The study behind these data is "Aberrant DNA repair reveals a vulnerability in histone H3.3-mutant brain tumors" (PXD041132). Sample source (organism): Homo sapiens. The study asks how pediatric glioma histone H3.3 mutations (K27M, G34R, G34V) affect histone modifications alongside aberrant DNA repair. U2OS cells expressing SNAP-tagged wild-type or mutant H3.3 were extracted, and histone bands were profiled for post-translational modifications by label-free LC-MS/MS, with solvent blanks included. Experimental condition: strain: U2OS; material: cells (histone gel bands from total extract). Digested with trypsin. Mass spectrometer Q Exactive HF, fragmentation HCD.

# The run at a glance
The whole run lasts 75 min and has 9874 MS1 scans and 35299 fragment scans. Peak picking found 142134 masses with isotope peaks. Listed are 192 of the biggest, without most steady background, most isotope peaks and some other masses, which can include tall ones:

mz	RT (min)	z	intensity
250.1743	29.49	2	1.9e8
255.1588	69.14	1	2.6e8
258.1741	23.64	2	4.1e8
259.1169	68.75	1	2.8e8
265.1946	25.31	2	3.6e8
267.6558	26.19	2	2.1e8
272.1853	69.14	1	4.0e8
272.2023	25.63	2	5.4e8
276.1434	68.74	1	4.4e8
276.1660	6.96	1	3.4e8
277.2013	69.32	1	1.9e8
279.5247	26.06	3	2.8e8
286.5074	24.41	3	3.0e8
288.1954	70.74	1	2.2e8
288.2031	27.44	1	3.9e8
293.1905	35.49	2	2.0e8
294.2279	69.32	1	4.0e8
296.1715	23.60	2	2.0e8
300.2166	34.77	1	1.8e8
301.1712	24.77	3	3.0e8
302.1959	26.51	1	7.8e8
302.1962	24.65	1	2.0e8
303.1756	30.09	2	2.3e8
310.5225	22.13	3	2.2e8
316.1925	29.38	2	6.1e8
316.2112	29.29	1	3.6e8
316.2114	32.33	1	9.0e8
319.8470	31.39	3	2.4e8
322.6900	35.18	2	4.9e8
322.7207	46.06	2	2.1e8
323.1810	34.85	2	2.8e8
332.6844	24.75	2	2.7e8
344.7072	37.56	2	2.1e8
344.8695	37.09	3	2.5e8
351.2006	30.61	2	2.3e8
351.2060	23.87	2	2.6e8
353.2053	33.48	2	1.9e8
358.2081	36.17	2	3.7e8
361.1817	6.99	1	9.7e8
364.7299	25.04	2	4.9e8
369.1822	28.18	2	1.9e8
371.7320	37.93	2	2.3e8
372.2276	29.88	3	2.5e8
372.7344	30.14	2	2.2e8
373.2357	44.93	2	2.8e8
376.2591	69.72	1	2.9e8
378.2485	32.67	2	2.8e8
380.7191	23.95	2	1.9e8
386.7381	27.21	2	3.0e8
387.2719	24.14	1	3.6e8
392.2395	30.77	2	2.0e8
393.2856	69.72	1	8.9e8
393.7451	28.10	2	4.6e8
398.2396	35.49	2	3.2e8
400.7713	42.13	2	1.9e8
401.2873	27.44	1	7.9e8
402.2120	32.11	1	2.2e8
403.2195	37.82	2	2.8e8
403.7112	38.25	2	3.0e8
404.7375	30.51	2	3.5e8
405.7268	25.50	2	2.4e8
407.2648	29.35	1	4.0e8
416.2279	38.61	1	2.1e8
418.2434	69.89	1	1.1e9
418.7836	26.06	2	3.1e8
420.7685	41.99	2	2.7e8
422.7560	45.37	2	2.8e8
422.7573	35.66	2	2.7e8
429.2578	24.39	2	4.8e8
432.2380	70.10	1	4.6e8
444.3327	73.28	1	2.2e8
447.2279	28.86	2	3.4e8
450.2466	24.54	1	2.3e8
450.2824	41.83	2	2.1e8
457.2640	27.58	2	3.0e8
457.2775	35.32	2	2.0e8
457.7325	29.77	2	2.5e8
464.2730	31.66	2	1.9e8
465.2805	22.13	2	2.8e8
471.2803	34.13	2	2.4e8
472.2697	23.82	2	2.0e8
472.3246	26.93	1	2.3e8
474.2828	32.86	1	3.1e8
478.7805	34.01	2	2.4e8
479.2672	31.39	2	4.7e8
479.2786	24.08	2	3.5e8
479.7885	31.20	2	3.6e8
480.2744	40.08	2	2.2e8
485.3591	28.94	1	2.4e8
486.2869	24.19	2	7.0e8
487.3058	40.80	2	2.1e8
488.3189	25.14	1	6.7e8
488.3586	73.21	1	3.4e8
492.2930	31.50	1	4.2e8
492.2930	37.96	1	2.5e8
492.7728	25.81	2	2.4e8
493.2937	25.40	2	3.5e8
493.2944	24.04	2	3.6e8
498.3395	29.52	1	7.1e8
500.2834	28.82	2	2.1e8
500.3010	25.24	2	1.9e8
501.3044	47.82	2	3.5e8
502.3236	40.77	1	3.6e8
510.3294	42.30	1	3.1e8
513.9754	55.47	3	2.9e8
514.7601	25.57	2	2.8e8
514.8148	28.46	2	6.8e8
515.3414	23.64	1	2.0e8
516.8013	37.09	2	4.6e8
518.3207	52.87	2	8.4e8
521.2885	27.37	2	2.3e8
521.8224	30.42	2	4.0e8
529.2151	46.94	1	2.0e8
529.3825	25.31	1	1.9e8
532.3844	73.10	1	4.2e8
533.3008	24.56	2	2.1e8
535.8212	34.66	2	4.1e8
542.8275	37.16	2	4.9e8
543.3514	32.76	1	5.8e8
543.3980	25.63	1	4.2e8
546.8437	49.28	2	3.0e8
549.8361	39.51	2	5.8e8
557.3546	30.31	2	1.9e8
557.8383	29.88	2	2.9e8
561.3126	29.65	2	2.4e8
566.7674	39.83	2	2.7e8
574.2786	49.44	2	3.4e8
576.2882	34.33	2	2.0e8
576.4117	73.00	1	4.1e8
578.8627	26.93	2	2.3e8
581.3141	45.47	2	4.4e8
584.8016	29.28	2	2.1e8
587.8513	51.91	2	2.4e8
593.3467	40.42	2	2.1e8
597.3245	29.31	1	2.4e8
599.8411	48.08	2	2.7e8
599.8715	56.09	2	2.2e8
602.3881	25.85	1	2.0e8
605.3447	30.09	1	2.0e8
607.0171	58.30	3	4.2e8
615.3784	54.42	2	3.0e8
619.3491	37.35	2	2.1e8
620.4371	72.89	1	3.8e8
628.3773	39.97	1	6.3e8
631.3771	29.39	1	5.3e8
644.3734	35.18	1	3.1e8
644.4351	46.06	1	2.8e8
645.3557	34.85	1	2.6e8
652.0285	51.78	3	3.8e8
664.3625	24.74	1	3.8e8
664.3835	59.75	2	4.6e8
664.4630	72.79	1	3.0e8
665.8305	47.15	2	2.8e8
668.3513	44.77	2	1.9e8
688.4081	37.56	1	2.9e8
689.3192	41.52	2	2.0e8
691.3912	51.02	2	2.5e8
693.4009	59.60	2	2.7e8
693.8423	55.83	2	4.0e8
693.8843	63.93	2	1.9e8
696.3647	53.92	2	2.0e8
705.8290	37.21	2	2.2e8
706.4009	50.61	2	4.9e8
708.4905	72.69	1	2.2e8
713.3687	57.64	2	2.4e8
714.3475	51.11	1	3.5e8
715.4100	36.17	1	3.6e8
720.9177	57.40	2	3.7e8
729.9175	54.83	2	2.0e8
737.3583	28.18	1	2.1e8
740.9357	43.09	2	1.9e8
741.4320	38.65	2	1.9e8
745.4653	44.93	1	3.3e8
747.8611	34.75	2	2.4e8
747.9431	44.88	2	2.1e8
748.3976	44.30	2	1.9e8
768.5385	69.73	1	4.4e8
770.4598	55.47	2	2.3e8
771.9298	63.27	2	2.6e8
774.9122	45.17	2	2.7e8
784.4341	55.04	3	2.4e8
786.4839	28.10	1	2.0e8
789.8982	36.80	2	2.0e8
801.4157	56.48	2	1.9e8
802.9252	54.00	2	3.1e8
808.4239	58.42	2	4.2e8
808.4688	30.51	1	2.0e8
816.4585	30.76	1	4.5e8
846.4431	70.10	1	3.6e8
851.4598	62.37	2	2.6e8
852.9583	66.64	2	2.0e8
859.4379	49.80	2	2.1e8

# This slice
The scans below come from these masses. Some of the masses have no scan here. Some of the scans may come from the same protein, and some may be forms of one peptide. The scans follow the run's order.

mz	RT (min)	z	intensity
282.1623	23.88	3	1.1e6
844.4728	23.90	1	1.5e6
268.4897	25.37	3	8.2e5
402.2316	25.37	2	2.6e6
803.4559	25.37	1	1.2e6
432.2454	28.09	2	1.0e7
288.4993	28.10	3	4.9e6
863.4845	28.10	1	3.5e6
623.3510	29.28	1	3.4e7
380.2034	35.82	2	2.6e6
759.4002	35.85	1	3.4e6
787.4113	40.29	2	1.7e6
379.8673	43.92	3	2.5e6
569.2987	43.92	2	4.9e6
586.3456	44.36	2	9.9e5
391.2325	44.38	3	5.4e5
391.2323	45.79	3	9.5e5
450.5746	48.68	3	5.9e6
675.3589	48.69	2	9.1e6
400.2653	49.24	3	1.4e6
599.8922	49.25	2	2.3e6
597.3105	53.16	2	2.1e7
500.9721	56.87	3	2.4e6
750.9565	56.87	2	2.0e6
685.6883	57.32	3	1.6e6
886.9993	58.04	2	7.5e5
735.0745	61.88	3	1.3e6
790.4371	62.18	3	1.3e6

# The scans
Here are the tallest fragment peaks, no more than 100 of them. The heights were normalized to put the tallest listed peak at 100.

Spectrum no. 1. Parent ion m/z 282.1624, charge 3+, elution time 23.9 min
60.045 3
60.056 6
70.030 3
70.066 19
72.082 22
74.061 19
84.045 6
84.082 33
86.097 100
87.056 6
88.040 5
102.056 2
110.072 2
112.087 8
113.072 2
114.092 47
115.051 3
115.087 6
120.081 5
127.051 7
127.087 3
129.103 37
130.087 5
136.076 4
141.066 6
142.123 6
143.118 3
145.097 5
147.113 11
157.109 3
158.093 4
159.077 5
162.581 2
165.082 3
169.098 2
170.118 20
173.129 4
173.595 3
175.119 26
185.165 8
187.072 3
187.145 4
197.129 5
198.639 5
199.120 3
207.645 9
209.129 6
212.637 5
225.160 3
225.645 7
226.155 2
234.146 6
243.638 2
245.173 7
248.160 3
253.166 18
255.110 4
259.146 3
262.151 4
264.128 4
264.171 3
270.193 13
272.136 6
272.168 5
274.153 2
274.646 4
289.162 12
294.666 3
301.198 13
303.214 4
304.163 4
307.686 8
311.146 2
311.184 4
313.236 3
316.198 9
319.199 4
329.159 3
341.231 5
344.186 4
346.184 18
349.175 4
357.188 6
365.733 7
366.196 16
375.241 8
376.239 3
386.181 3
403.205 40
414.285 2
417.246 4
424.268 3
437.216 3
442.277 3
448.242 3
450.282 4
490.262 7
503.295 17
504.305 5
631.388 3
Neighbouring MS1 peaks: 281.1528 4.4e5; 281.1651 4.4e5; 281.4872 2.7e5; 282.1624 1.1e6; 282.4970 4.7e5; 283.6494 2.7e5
Candidate: LRATGGNR, 99%
Peak assignments: imm. L/I 86.097; y4 403.205; y1 175.119; imm. T 74.061; b2-NH3 253.166; y3 346.184; y7^2+ 366.196; b2 270.193; y2 289.162; imm. R-NH3 112.087; imm. N 87.056; y2-NH3 272.136; b4-H2O^2+ 212.637; b3 341.231; y1-NH3 158.093; y3-NH3^2+ 165.082; y3-NH3 329.159; a3 313.236; b4 442.277; y4-NH3 386.181; y3^2+ 173.595; b2-NH3^2+ 127.087; b4-H2O 424.268; y1-H2O 157.109; a4 414.285

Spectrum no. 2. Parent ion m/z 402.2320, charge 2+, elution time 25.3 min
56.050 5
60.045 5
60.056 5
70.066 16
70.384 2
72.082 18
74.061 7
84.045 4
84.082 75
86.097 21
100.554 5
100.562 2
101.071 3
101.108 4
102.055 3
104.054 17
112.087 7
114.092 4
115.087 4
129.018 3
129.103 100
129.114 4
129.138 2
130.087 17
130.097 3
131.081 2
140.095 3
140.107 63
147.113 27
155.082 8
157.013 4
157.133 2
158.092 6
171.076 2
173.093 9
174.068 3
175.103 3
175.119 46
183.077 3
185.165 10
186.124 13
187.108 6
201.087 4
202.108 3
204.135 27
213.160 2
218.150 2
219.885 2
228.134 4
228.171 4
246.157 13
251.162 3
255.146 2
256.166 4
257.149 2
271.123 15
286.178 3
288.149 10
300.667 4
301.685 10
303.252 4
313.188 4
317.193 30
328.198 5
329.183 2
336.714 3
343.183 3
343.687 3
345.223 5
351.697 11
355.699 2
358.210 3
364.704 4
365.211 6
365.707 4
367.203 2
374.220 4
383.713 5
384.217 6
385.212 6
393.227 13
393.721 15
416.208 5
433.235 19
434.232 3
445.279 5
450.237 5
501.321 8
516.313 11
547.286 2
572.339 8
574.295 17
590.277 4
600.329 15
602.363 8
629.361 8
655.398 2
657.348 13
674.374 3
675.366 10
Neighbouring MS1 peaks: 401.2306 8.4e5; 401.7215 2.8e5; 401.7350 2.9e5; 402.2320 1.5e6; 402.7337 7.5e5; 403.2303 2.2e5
Candidate: MRAGK(prop)GK, 90%
Peak assignments: y1-H2O 129.103; imm. K-NH3 84.082; y1 147.113; y2 204.135; y1-NH3 130.087; imm. M 104.054; b5 600.329; b2-NH3 271.123; precursor-NH3^2+ 393.721; precursor-H2O^2+ 393.227; y2-H2O 186.124; b6 657.348; y5 516.313; b2 288.149; imm. R-NH3 112.087; y2-NH3 187.108; y6-NH3^2+ 328.198; b4 416.208; y4 445.279; int. AGK(prop) 313.188; b5^2+ 300.667; imm. R 129.114; imm. K 101.108; y6^2+ 336.714; b6^2+ 329.183; y6-NH3 655.398

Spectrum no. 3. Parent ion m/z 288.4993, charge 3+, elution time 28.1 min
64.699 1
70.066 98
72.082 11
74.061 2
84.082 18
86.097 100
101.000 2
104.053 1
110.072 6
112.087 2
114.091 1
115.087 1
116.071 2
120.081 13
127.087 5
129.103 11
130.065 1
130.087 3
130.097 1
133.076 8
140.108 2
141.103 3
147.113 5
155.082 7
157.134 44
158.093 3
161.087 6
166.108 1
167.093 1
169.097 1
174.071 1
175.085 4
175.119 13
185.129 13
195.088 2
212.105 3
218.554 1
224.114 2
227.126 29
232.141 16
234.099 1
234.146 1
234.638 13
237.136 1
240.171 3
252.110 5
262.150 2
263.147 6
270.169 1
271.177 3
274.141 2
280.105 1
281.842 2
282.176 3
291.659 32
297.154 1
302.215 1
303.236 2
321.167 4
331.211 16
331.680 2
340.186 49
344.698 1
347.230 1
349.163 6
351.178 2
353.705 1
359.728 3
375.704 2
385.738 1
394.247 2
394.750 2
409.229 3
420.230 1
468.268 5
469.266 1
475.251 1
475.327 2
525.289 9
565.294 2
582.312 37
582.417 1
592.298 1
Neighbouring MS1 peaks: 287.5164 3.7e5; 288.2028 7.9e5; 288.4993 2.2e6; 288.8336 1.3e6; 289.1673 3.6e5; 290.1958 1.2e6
Candidate: LAPGGHVGR, 99%
Peak assignments: imm. L/I 86.097; imm. P 70.066; y7^2+ 340.186; a2 157.134; y6 582.312; y6^2+ 291.659; y7^3+ 227.126; y3 331.211; y2 232.141; y1 175.119; b2 185.129; y4^2+ 234.638; imm. V 72.082; y5 525.289; int. PG 155.082; y5^2+ 263.147; imm. H 110.072; int. PGGH 349.163; y4 468.268; int. GGH 252.110; int. PG-CO 127.087; int. PGG 212.105; int. AP-CO 141.103; y1-NH3 158.093; imm. R-NH3 112.087; int. GH 195.088; int. GGHV 351.178; y8^2+ 375.704; int. GH-CO 167.093; int. AP 169.097; y3^2+ 166.108; int. HV 237.136

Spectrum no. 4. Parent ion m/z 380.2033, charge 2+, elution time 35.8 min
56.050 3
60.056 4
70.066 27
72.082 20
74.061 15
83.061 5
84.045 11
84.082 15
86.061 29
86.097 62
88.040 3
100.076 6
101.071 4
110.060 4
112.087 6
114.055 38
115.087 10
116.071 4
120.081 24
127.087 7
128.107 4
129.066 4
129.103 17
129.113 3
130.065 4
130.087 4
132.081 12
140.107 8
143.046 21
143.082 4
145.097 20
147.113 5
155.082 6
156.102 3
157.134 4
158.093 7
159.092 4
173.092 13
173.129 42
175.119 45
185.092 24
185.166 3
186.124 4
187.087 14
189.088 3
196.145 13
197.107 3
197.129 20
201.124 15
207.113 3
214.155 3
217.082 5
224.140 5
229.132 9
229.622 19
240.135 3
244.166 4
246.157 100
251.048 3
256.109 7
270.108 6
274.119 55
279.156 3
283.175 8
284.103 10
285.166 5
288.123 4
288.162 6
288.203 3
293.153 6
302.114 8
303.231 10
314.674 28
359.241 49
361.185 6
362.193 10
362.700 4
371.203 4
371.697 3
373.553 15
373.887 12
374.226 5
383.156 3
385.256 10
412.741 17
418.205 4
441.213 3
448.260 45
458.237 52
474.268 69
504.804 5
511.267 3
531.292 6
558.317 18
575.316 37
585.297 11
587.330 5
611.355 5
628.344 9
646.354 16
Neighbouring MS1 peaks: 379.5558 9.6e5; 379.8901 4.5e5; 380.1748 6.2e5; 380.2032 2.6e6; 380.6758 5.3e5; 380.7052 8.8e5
Candidate: (ac)-AATDIAR, 99%
Peak assignments: y2 246.157; y4 474.268; imm. L/I 86.097; y3 359.241; y1 175.119; b1 114.055; y5 575.316; a1 86.061; y6-H2O^2+ 314.674; b2 185.092; int. AT-CO 145.097; y6 646.354; imm. T 74.061; int. AT 173.092; y2-NH3 229.132; y6-H2O 628.344; y1-NH3 158.093; y5^2+ 288.162; imm. R-NH3 112.087; int. AT-H2O 155.082; int. TD 217.082; precursor-H2O^2+ 371.203; y5-H2O^2+ 279.156; b4-H2O 383.156; imm. R 129.113; imm. D 88.040; int. TD-CO 189.088

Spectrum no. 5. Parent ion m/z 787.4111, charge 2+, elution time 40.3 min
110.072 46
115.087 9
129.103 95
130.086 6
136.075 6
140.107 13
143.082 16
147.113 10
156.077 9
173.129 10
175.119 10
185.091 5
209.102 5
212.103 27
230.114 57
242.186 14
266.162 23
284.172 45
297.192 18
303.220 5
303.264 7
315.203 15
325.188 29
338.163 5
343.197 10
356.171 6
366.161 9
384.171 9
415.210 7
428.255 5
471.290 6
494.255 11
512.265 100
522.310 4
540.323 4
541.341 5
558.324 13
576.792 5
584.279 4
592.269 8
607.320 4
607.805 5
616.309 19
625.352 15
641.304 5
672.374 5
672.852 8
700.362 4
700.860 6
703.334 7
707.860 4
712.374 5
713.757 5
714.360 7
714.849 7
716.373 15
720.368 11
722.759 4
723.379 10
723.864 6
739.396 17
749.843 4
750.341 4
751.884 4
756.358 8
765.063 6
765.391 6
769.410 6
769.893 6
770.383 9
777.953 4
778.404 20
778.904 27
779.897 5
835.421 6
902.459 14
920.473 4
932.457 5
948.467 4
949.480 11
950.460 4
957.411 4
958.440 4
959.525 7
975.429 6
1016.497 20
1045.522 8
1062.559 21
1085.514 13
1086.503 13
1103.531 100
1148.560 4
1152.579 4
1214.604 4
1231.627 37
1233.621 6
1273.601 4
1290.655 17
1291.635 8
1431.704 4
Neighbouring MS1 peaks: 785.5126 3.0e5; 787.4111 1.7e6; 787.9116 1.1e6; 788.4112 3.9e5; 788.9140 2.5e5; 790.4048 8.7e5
Candidate: AASLKSNYNLPMHK, 99%
Peak assignments: y9 1103.531; y4 512.265; y1-H2O 129.103; b3 230.114; imm. H 110.072; y2 284.172; y10 1231.627; b4-H2O 325.188; precursor-NH3^2+ 778.904; b3-H2O 212.103; y2-H2O 266.162; b10 1062.559; y8 1016.497; precursor-H2O^2+ 778.404; y10^2+ 616.309; y6 739.396; b12 1290.655; b2 143.082; a4 315.203; y5 625.352; y12^2+ 716.373; int. LK 242.186; y7 902.459; y9-NH3 1086.503; y9-H2O 1085.514; b6 558.324; y4-H2O 494.255; b9 949.480; b4 343.197; y1 147.113; int. PMH 366.161; a2 115.087; b10-NH3 1045.522; y11^2+ 672.852; y3 415.210; b13^2+ 714.360; b5 471.290; y1-NH3 130.086; b8 835.421; imm. Y 136.075; y10-NH3^2+ 607.805; b9-NH3 932.457; b7 672.374; y10-NH3 1214.604; y10-H2O^2+ 607.320; y13^2+ 751.884; y12-NH3^2+ 707.860

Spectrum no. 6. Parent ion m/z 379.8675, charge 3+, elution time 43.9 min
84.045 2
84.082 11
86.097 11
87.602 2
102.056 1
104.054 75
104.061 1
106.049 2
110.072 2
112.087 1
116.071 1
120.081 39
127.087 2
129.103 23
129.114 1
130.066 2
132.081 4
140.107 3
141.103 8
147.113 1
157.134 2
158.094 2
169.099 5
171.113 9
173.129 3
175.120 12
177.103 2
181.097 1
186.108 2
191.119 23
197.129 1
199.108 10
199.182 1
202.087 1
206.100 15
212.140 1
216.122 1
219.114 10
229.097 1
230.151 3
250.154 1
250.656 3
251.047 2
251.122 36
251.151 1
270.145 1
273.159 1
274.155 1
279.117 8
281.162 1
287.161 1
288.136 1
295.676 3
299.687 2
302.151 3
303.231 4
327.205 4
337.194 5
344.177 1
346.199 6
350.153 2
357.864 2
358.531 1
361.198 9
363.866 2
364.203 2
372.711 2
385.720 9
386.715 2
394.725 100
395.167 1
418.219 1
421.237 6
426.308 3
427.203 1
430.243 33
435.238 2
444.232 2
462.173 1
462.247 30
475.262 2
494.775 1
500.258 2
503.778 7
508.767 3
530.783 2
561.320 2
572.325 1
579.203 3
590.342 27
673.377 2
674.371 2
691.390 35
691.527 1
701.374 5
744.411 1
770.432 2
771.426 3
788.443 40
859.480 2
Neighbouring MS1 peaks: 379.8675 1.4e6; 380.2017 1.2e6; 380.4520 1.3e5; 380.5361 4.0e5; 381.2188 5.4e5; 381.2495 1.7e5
Candidate: MFAPTKTWR, 99%
Peak assignments: y6^2+ 394.725; imm. M 104.054; y6 788.443; imm. F 120.081; a2 251.122; y5 691.390; y7^2+ 430.243; y3 462.247; y4 590.342; int. FA-CO 191.119; y1 175.120; imm. K-NH3 84.082; int. FA 219.114; int. PT 199.108; int. PT-CO 171.113; y2 361.198; y6-H2O^2+ 385.720; int. AP-CO 141.103; b2 279.117; y8^2+ 503.778; y7-H2O^2+ 421.237; y5^2+ 346.199; int. AP 169.099; y5-H2O^2+ 337.194; int. PTK 327.205; int. TK 230.151; y4^2+ 295.676; y3-H2O 444.232; y5-H2O 673.377; b3 350.153; y6-H2O 770.432; y7 859.480; y1-NH3 158.094; int. TK-H2O 212.140; y4-NH3^2+ 287.161; y8-H2O^2+ 494.775; int. APT 270.145; int. PT-H2O 181.097; imm. R-NH3 112.087; int. TW 288.136; imm. R 129.114

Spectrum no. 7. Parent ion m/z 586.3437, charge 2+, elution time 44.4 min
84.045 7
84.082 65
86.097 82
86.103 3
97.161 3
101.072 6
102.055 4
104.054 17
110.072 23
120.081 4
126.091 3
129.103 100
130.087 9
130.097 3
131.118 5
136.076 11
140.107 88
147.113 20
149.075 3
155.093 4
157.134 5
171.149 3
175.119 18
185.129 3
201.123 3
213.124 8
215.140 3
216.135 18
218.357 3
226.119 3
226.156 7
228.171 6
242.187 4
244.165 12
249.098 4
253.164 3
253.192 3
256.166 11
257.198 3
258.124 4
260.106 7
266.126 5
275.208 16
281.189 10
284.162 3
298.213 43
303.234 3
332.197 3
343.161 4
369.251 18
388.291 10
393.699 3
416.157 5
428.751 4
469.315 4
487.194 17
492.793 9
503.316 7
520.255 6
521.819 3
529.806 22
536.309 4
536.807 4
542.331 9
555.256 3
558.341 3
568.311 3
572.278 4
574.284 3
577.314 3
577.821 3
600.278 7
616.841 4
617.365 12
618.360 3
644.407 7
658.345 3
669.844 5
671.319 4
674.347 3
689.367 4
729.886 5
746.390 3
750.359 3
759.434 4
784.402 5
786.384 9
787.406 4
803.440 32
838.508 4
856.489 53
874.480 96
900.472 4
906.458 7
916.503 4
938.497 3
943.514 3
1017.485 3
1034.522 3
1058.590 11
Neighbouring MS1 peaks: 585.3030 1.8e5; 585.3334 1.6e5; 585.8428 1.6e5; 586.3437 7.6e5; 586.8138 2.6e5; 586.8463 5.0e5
Candidate: LK(prop)AWNDIKK, 90%
Peak assignments: y1-H2O 129.103; y7 874.480; imm. L/I 86.097; imm. K-NH3 84.082; b2 298.213; y6 803.440; y8^2+ 529.806; y1 147.113; b3 369.251; int. AWND 487.194; y2 275.208; y5 617.365; y8 1058.590; b2-NH3 281.189; y3 388.291; y1-NH3 130.087; y4 503.316; int. WND 416.157; b6 784.402; int. NDI 343.161; y2-H2O 257.198

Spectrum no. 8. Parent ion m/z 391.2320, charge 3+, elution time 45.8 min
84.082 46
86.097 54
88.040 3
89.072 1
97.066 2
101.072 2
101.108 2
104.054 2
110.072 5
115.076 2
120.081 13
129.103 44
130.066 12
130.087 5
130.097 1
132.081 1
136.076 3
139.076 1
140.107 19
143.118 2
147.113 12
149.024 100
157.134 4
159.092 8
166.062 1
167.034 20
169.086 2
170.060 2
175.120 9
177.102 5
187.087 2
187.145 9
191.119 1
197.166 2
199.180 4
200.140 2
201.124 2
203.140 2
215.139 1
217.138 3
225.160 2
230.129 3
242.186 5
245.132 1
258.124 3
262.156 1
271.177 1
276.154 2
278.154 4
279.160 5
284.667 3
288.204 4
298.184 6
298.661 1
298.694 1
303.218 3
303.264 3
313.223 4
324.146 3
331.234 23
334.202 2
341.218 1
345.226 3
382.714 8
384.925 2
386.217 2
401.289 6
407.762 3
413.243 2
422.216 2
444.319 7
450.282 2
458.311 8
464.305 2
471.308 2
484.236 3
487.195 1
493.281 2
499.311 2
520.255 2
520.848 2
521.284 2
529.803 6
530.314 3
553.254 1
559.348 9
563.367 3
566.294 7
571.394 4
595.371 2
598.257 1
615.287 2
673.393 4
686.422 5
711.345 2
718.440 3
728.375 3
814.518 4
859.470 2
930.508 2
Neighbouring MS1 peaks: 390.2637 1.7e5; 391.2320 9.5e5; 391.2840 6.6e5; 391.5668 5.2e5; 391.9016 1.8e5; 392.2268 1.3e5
Candidate: LKAWNDIK(prop)K, 90%
Peak assignments: imm. L/I 86.097; imm. K-NH3 84.082; y1-H2O 129.103; y2 331.234; y1 147.113; y4 559.348; imm. W 159.092; y3 444.319; y8^2+ 529.803; y1-NH3 130.087; b2 242.186; b3 313.223; y5 673.393; b6 728.375; imm. D 88.040; b4 499.311; y6 859.470; y7 930.508; imm. K 101.108; b2-NH3 225.160; b6-NH3 711.345; y8-NH3^2+ 521.284; int. DIK(prop) 413.243; int. KAW 386.217; a4 471.308; int. AWND 487.195; b5-NH3^2+ 298.661

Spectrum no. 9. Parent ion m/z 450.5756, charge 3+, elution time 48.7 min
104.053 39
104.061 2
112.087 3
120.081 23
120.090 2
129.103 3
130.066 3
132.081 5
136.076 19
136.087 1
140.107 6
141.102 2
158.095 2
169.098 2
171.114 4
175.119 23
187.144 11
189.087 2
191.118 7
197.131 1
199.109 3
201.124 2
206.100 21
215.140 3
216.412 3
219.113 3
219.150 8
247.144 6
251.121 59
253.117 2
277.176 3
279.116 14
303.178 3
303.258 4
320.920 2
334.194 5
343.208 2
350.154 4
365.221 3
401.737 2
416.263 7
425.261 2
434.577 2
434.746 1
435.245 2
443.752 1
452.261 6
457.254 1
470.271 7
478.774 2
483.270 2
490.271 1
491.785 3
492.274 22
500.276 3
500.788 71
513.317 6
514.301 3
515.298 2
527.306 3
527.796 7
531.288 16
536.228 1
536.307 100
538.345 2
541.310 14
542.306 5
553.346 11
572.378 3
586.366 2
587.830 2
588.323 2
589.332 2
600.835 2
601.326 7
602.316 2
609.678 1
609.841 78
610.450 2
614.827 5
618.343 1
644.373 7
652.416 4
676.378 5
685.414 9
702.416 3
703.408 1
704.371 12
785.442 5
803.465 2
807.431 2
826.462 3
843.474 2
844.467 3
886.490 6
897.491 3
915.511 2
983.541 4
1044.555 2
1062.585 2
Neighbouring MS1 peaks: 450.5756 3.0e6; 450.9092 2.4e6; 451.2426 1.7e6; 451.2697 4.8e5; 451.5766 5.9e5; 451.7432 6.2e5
Against scan 6, the neutral mass is about 212.12 Da heavier. Shared peaks include that scan's b2, b3 and y1. Moved by the same mass, divided by the ion's charge: that scan's y4^2+ to 401.737 (y5^2+ here), y5^2+ to 452.261 (y6^2+ here), y6^2+ to 500.788 (y7^2+ here), y7^2+ to 536.307 (y8^2+ here), y8^2+ to 609.841 (y9^2+ here).
Candidate: MFAPTK(prop)TWRR, 90%
Peak assignments: y8^2+ 536.307; y9^2+ 609.841; y7^2+ 500.788; a2 251.121; imm. M 104.053; y1 175.119; imm. F 120.081; y7-NH3^2+ 492.274; b2 279.116; y8-NH3^2+ 527.796; int. FA-CO 191.118; y4-NH3 601.326; y6^2+ 452.261; y6-NH3 886.490; y7^3+ 334.194; y5-NH3 785.442; b3 350.154; y7-NH3 983.541; int. PT-CO 171.114; y8-H2O^2+ 527.306; imm. R-NH3 112.087; int. PT 199.109; int. PTK(prop)TWR 826.462; int. FA 219.113; y3-NH3 500.276; y7-H2O^2+ 491.785; int. AP-CO 141.102; y9-H2O^2+ 600.835; y5^2+ 401.737; int. AP 169.098; y4 618.343; y6-NH3^2+ 443.752

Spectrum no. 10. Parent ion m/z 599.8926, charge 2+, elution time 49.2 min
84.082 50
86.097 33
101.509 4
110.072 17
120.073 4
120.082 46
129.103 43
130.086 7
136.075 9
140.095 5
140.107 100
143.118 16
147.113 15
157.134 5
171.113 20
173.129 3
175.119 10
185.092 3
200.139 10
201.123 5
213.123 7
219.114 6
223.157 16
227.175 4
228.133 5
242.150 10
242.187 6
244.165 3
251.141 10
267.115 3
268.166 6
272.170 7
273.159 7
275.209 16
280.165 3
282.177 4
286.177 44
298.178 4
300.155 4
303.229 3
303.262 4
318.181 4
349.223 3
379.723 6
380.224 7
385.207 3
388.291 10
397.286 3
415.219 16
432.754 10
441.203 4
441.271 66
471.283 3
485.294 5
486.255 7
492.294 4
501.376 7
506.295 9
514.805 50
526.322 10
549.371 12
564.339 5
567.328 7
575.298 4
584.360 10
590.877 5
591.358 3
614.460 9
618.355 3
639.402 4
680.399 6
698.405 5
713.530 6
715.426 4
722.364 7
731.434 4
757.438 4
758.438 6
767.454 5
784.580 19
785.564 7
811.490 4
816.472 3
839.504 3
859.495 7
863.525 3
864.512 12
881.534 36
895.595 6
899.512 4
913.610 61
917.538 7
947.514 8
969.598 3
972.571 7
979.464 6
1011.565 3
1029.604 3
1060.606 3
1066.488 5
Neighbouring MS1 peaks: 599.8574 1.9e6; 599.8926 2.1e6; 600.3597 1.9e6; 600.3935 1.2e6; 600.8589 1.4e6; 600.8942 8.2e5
Candidate: TK(prop)EAVLLLKK, 90%
Peak assignments: y8 913.610; imm. K-NH3 84.082; b2 286.177; y1-H2O 129.103; imm. L/I 86.097; y2 275.209; b3 415.219; y1 147.113; y9^2+ 549.371; y3 388.291; y5 614.460; y4 501.376; b4 486.255; y1-NH3 130.086; y6 713.530; b2-H2O 268.166; y8-H2O 895.595; b6-H2O 680.399; b6 698.405; int. EAV 300.155; b7 811.490; int. K(prop)EA 385.207

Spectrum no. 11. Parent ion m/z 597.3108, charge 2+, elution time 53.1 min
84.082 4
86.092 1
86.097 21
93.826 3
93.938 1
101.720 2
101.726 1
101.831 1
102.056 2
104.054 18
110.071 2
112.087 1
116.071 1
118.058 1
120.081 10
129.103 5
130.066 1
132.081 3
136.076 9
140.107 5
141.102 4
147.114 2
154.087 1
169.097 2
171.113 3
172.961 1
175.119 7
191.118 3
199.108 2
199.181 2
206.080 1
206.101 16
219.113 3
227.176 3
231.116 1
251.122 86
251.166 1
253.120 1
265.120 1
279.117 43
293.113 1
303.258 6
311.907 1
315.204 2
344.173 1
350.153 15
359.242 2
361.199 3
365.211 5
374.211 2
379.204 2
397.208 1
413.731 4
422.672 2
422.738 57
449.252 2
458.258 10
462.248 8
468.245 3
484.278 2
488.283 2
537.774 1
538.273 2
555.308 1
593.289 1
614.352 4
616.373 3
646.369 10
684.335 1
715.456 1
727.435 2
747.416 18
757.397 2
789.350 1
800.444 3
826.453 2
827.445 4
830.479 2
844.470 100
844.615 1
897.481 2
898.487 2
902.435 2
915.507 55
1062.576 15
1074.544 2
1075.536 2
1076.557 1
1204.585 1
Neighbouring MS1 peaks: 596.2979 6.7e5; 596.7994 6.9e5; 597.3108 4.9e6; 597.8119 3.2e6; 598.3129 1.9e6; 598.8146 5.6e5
Compared with scan 6, this peptide measures about 56.03 Da heavier. Recurring here: that scan's b2, b3, y1, y2 and y3. Shifted by that mass, divided by the ion's charge: scan 6's y4 to 646.369, y5 to 747.416, y5^2+ to 374.211, y6 to 844.470, y6^2+ to 422.738.
Candidate: MFAPTK(prop)TWR, 90%
Peak assignments: y6 844.470; a2 251.122; y6^2+ 422.738; y7 915.507; b2 279.117; imm. M 104.054; y5 747.416; b3 350.153; y8 1062.576; imm. F 120.081; y7^2+ 458.258; y4 646.369; y3 462.248; y1 175.119; y5-H2O^2+ 365.211; y6-H2O^2+ 413.731; y6-NH3 827.445; int. AP-CO 141.102; int. PT-CO 171.113; int. FA-CO 191.118; int. FA 219.113; y2 361.199; y6-H2O 826.453; y7-NH3 898.487; y5^2+ 374.211; int. PT 199.108; int. AP 169.097; y7-H2O^2+ 449.252; int. PTK(prop)T 484.278; y2-NH3 344.173; imm. R-NH3 112.087

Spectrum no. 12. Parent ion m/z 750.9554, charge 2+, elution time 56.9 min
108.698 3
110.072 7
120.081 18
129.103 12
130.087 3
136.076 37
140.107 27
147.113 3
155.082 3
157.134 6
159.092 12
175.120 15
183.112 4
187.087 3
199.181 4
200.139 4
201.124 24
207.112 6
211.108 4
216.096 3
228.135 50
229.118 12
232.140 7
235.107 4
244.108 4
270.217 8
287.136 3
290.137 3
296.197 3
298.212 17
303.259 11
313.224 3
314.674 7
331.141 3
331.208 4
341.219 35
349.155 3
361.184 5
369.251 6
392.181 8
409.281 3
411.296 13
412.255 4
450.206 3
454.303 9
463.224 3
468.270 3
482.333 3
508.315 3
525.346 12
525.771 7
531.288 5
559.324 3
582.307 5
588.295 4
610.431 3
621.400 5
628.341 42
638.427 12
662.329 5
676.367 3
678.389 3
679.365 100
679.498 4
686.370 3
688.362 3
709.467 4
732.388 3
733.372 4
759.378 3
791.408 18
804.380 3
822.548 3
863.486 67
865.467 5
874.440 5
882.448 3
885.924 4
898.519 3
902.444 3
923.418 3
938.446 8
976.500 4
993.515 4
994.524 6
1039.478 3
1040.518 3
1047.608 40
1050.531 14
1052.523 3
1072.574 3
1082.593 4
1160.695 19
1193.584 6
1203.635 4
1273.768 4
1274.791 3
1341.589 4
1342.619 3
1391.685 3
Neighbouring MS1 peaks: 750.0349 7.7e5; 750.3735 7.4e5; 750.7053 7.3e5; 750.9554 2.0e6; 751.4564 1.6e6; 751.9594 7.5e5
Compared with scan 3, this peptide measures about 637.42 Da heavier. Recurring here: that scan's y1, y2, y3, y4 and y6. Shifted by that mass: that scan's b2 to 822.548 (b7 here).
Candidate: LNILK(prop)LAPGGHVGR, 90%
Peak assignments: y7 679.365; y9 863.486; b2 228.135; y10 1047.608; b3 341.219; y11 1160.695; int. LK(prop) 298.212; y1 175.120; int. ILK(prop) 411.296; b5 638.427; b4 454.303; int. LK(prop)-CO 270.217; imm. H 110.072; y2 232.140; int. K(prop)LA 369.251; y7-NH3 662.329; b5-NH3 621.400; y6 582.307; b2-NH3 211.108; a2 200.139; y12 1273.768; y3 331.208; y8-NH3 733.372; b10-H2O^2+ 508.315; a3 313.224; a5 610.431; b7 822.548; int. LK(prop)LA 482.333; int. PG 155.082; y4 468.270

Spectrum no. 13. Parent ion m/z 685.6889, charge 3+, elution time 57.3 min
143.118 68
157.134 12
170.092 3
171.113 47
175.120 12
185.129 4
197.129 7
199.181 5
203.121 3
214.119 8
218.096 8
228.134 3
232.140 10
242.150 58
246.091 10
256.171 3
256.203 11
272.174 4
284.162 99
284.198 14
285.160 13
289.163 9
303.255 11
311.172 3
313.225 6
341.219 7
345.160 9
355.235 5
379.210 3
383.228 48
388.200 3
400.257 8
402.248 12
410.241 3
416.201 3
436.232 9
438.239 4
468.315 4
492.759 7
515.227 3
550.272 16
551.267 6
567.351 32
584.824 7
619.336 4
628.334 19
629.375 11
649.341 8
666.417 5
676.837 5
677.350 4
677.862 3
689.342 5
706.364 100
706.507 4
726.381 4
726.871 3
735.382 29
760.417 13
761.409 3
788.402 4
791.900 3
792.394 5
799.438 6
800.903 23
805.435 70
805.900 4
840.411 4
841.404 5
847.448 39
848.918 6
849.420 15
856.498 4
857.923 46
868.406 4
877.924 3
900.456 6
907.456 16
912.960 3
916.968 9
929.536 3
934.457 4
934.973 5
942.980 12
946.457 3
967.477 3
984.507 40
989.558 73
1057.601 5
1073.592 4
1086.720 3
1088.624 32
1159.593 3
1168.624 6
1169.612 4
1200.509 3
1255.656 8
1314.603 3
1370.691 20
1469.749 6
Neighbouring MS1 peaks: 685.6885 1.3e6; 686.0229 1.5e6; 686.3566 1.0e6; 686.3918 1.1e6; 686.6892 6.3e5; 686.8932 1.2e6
Candidate: GLAVNMVDSK(prop)HSMNILNR, 90%
Peak assignments: a2 143.118; b3 242.150; b2 171.113; y14^2+ 857.923; y8 984.507; y7 847.448; y12^2+ 735.382; y13^2+ 800.903; y11 1370.691; y10^2+ 628.334; y15^2+ 907.456; int. LAV 284.198; y6 760.417; int. LA-CO 157.134; y16^2+ 942.980; y1 175.120; y3 402.248; y5 629.375; int. NM 246.091; int. VNM 345.160; y2 289.163; y10 1255.656; int. VN 214.119; int. NM-CO 218.096; y8^2+ 492.759; b4 341.219; y9^2+ 584.824; y9 1168.624; a4 313.225; y14-H2O^2+ 848.918; y12 1469.749; y13-NH3^2+ 792.394; y11-H2O^2+ 676.837; int. LA 185.129; b5-NH3 438.239; y12-H2O^2+ 726.381; y16-NH3^2+ 934.457; y13-H2O^2+ 791.900; y8-NH3 967.477; y12-NH3^2+ 726.871; int. NI 228.134

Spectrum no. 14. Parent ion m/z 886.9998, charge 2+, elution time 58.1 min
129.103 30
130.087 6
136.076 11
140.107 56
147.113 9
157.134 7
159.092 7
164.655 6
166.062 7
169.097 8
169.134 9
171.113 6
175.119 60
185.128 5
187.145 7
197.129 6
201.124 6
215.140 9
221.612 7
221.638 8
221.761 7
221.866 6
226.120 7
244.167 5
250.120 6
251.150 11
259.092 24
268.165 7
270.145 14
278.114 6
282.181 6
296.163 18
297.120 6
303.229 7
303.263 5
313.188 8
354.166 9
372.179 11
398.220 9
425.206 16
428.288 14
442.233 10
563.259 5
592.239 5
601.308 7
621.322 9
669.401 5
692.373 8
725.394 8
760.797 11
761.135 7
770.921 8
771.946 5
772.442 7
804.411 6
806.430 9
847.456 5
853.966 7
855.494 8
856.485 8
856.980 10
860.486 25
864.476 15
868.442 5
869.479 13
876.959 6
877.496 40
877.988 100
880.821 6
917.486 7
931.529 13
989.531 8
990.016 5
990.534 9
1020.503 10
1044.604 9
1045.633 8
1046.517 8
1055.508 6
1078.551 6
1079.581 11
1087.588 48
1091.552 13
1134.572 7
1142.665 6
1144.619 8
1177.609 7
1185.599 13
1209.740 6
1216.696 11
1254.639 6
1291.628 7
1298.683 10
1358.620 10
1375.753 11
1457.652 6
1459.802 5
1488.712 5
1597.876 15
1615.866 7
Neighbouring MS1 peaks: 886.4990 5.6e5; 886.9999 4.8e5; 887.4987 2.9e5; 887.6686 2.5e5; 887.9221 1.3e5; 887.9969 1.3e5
Candidate: unassigned

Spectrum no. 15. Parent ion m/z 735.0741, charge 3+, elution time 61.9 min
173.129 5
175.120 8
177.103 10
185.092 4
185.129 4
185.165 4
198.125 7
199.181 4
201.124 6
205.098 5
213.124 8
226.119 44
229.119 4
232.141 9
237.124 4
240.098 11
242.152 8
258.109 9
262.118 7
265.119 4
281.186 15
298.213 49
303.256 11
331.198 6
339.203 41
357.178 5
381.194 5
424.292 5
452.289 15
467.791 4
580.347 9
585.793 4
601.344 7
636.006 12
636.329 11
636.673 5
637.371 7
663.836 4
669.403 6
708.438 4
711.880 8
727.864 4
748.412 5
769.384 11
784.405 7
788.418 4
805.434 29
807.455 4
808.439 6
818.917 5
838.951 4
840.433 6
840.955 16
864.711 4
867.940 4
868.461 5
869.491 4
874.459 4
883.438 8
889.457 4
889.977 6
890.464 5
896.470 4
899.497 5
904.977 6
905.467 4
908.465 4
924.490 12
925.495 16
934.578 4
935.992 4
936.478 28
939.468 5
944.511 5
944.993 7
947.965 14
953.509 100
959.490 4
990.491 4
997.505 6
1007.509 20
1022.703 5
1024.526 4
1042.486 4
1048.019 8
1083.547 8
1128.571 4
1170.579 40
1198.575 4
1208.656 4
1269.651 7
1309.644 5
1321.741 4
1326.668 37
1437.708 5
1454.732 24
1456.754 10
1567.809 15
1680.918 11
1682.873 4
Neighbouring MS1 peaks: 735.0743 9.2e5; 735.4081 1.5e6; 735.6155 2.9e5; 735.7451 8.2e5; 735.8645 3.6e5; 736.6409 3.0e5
Candidate: LK(prop)PQLLQGVYAMGFNRPSK, 90%
Peak assignments: y17^2+ 953.509; b2 298.213; int. PQ 226.119; int. PQL 339.203; y10 1170.579; y12 1326.668; y7 805.434; y8 936.478; y13 1454.732; y9 1007.509; y15^2+ 840.955; y14 1567.809; int. PQLL 452.289; b2-NH3 281.186; y17^3+ 636.006; int. GF-CO 177.103; int. PQLLQ 580.347; int. QL 242.152; y17-NH3^2+ 944.993; y14^2+ 784.405; int. FN 262.118; y5 601.344; int. PQLLQG 637.371; y11 1269.651; int. PQ-CO 198.125; y16^2+ 904.977; y3 331.198; y13-NH3 1437.708; y6 748.412; y12-NH3 1309.644; y17-H2O^2+ 944.511; int. GF 205.098; y16-NH3^2+ 896.470; y9-NH3 990.491; y7-NH3 788.418; y13^2+ 727.864; y10^2+ 585.793; y12^2+ 663.836; b8^2+ 467.791; b8 934.578; int. PS 185.092

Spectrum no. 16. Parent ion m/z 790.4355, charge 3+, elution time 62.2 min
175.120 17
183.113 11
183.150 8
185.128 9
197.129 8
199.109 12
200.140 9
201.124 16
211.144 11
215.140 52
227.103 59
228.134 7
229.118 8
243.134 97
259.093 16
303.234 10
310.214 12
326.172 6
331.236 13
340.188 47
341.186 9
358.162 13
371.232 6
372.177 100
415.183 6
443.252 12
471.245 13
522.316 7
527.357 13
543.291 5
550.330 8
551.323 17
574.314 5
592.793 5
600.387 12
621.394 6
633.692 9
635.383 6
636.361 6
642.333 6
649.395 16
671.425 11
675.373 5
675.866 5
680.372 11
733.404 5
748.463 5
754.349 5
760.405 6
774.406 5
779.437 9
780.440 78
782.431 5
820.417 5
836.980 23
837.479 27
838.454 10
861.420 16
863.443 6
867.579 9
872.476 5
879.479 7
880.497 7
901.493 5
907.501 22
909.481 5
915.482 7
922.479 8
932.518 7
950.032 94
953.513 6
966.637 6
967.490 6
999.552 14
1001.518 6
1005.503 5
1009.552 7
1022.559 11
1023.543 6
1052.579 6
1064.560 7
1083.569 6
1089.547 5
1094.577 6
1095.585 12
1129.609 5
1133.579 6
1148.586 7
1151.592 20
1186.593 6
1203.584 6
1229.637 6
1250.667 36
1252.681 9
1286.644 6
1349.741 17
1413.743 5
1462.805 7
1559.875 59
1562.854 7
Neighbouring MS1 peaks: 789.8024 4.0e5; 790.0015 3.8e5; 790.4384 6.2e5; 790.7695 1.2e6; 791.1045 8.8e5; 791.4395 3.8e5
Candidate: IEEVPELPLVVEDKVEGYK(prop)K, 85%; or IEEVPELPLVVEDKVEGYKK(prop), 5%
The peaks do not settle the modification site.
Peak assignments for the leading candidate: b3 372.177; b2 243.134; y16^2+ 950.032; y13^2+ 780.440; y13 1559.875; int. PE 227.103; a2 215.140; int. PEL 340.188; y10 1250.667; y14^2+ iso1 837.479; y14^2+ 836.980; y9 1151.592; y11 1349.741; y4 551.323; int. EV-CO 201.124; int. PELPLV 649.395; int. EE 259.093; y17^2+ 999.552; b4 471.245; y2 331.236; int. EEV 358.162; a4 443.252; int. PLV 310.214; int. PE-CO 199.109; y5 680.372; y8 1022.559; int. LP 211.144; y6 779.437; int. EV 229.118; int. VP 197.129; int. LP-CO 183.150; y12 1462.805; y9-H2O 1133.579; int. EVP 326.172; y15^2+ 901.493; y11^2+ 675.373

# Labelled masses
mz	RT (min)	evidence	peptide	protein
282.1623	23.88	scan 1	LRATGGNR	RPS14
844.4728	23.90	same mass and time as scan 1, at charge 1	LRATGGNR	RPS14
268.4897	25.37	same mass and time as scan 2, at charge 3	MRAGK(prop)GK	RPL4
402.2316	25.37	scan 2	MRAGK(prop)GK	RPL4
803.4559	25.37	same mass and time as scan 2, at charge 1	MRAGK(prop)GK	RPL4
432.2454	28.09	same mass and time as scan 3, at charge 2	LAPGGHVGR	RPL4
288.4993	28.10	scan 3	LAPGGHVGR	RPL4
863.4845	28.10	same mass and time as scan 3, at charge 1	LAPGGHVGR	RPL4
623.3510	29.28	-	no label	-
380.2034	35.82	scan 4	(ac)-AATDIAR	SEPTIN6
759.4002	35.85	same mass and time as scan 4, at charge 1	(ac)-AATDIAR	SEPTIN6
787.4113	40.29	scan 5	AASLKSNYNLPMHK	RPL4
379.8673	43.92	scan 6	MFAPTKTWR	RPL4
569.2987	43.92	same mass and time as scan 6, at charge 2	MFAPTKTWR	RPL4
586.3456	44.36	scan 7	LK(prop)AWNDIKK	RPL4
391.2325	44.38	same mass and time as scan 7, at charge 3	LK(prop)AWNDIKK	RPL4
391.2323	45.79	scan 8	LKAWNDIK(prop)K	RPL4
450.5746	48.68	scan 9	MFAPTK(prop)TWRR	RPL4
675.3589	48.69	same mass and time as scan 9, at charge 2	MFAPTK(prop)TWRR	RPL4
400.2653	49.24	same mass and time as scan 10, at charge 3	TK(prop)EAVLLLKK	RPL4
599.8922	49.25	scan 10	TK(prop)EAVLLLKK	RPL4
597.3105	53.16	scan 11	MFAPTK(prop)TWR	RPL4
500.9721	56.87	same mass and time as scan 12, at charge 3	LNILK(prop)LAPGGHVGR	RPL4
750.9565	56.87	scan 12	LNILK(prop)LAPGGHVGR	RPL4
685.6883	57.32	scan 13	GLAVNMVDSK(prop)HSMNILNR	DDX19A (or a close relative)
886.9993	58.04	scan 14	no label	-
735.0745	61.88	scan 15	LK(prop)PQLLQGVYAMGFNRPSK	DDX19A (or a close relative)
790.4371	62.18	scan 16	IEEVPELPLVVEDKVEGYK(prop)K (site uncertain)	RPL4

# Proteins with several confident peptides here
- Scans 2, 3, 5, 6, 7, 8, 9, 10, 11, 12 and 16: 9 peptides of Large ribosomal subunit protein uL4 (RPL4, P36578). These scans cover residues 101-110, 144-182, 189-195, 235-248 and 270-283 of its 427 residues.
- Scans 13 and 15: 2 peptides of ATP-dependent RNA helicase DDX19A (DDX19A, Q9NUU7). These scans cover residues 98-116 and 436-453 of its 478 residues. Each could also come from a close relative.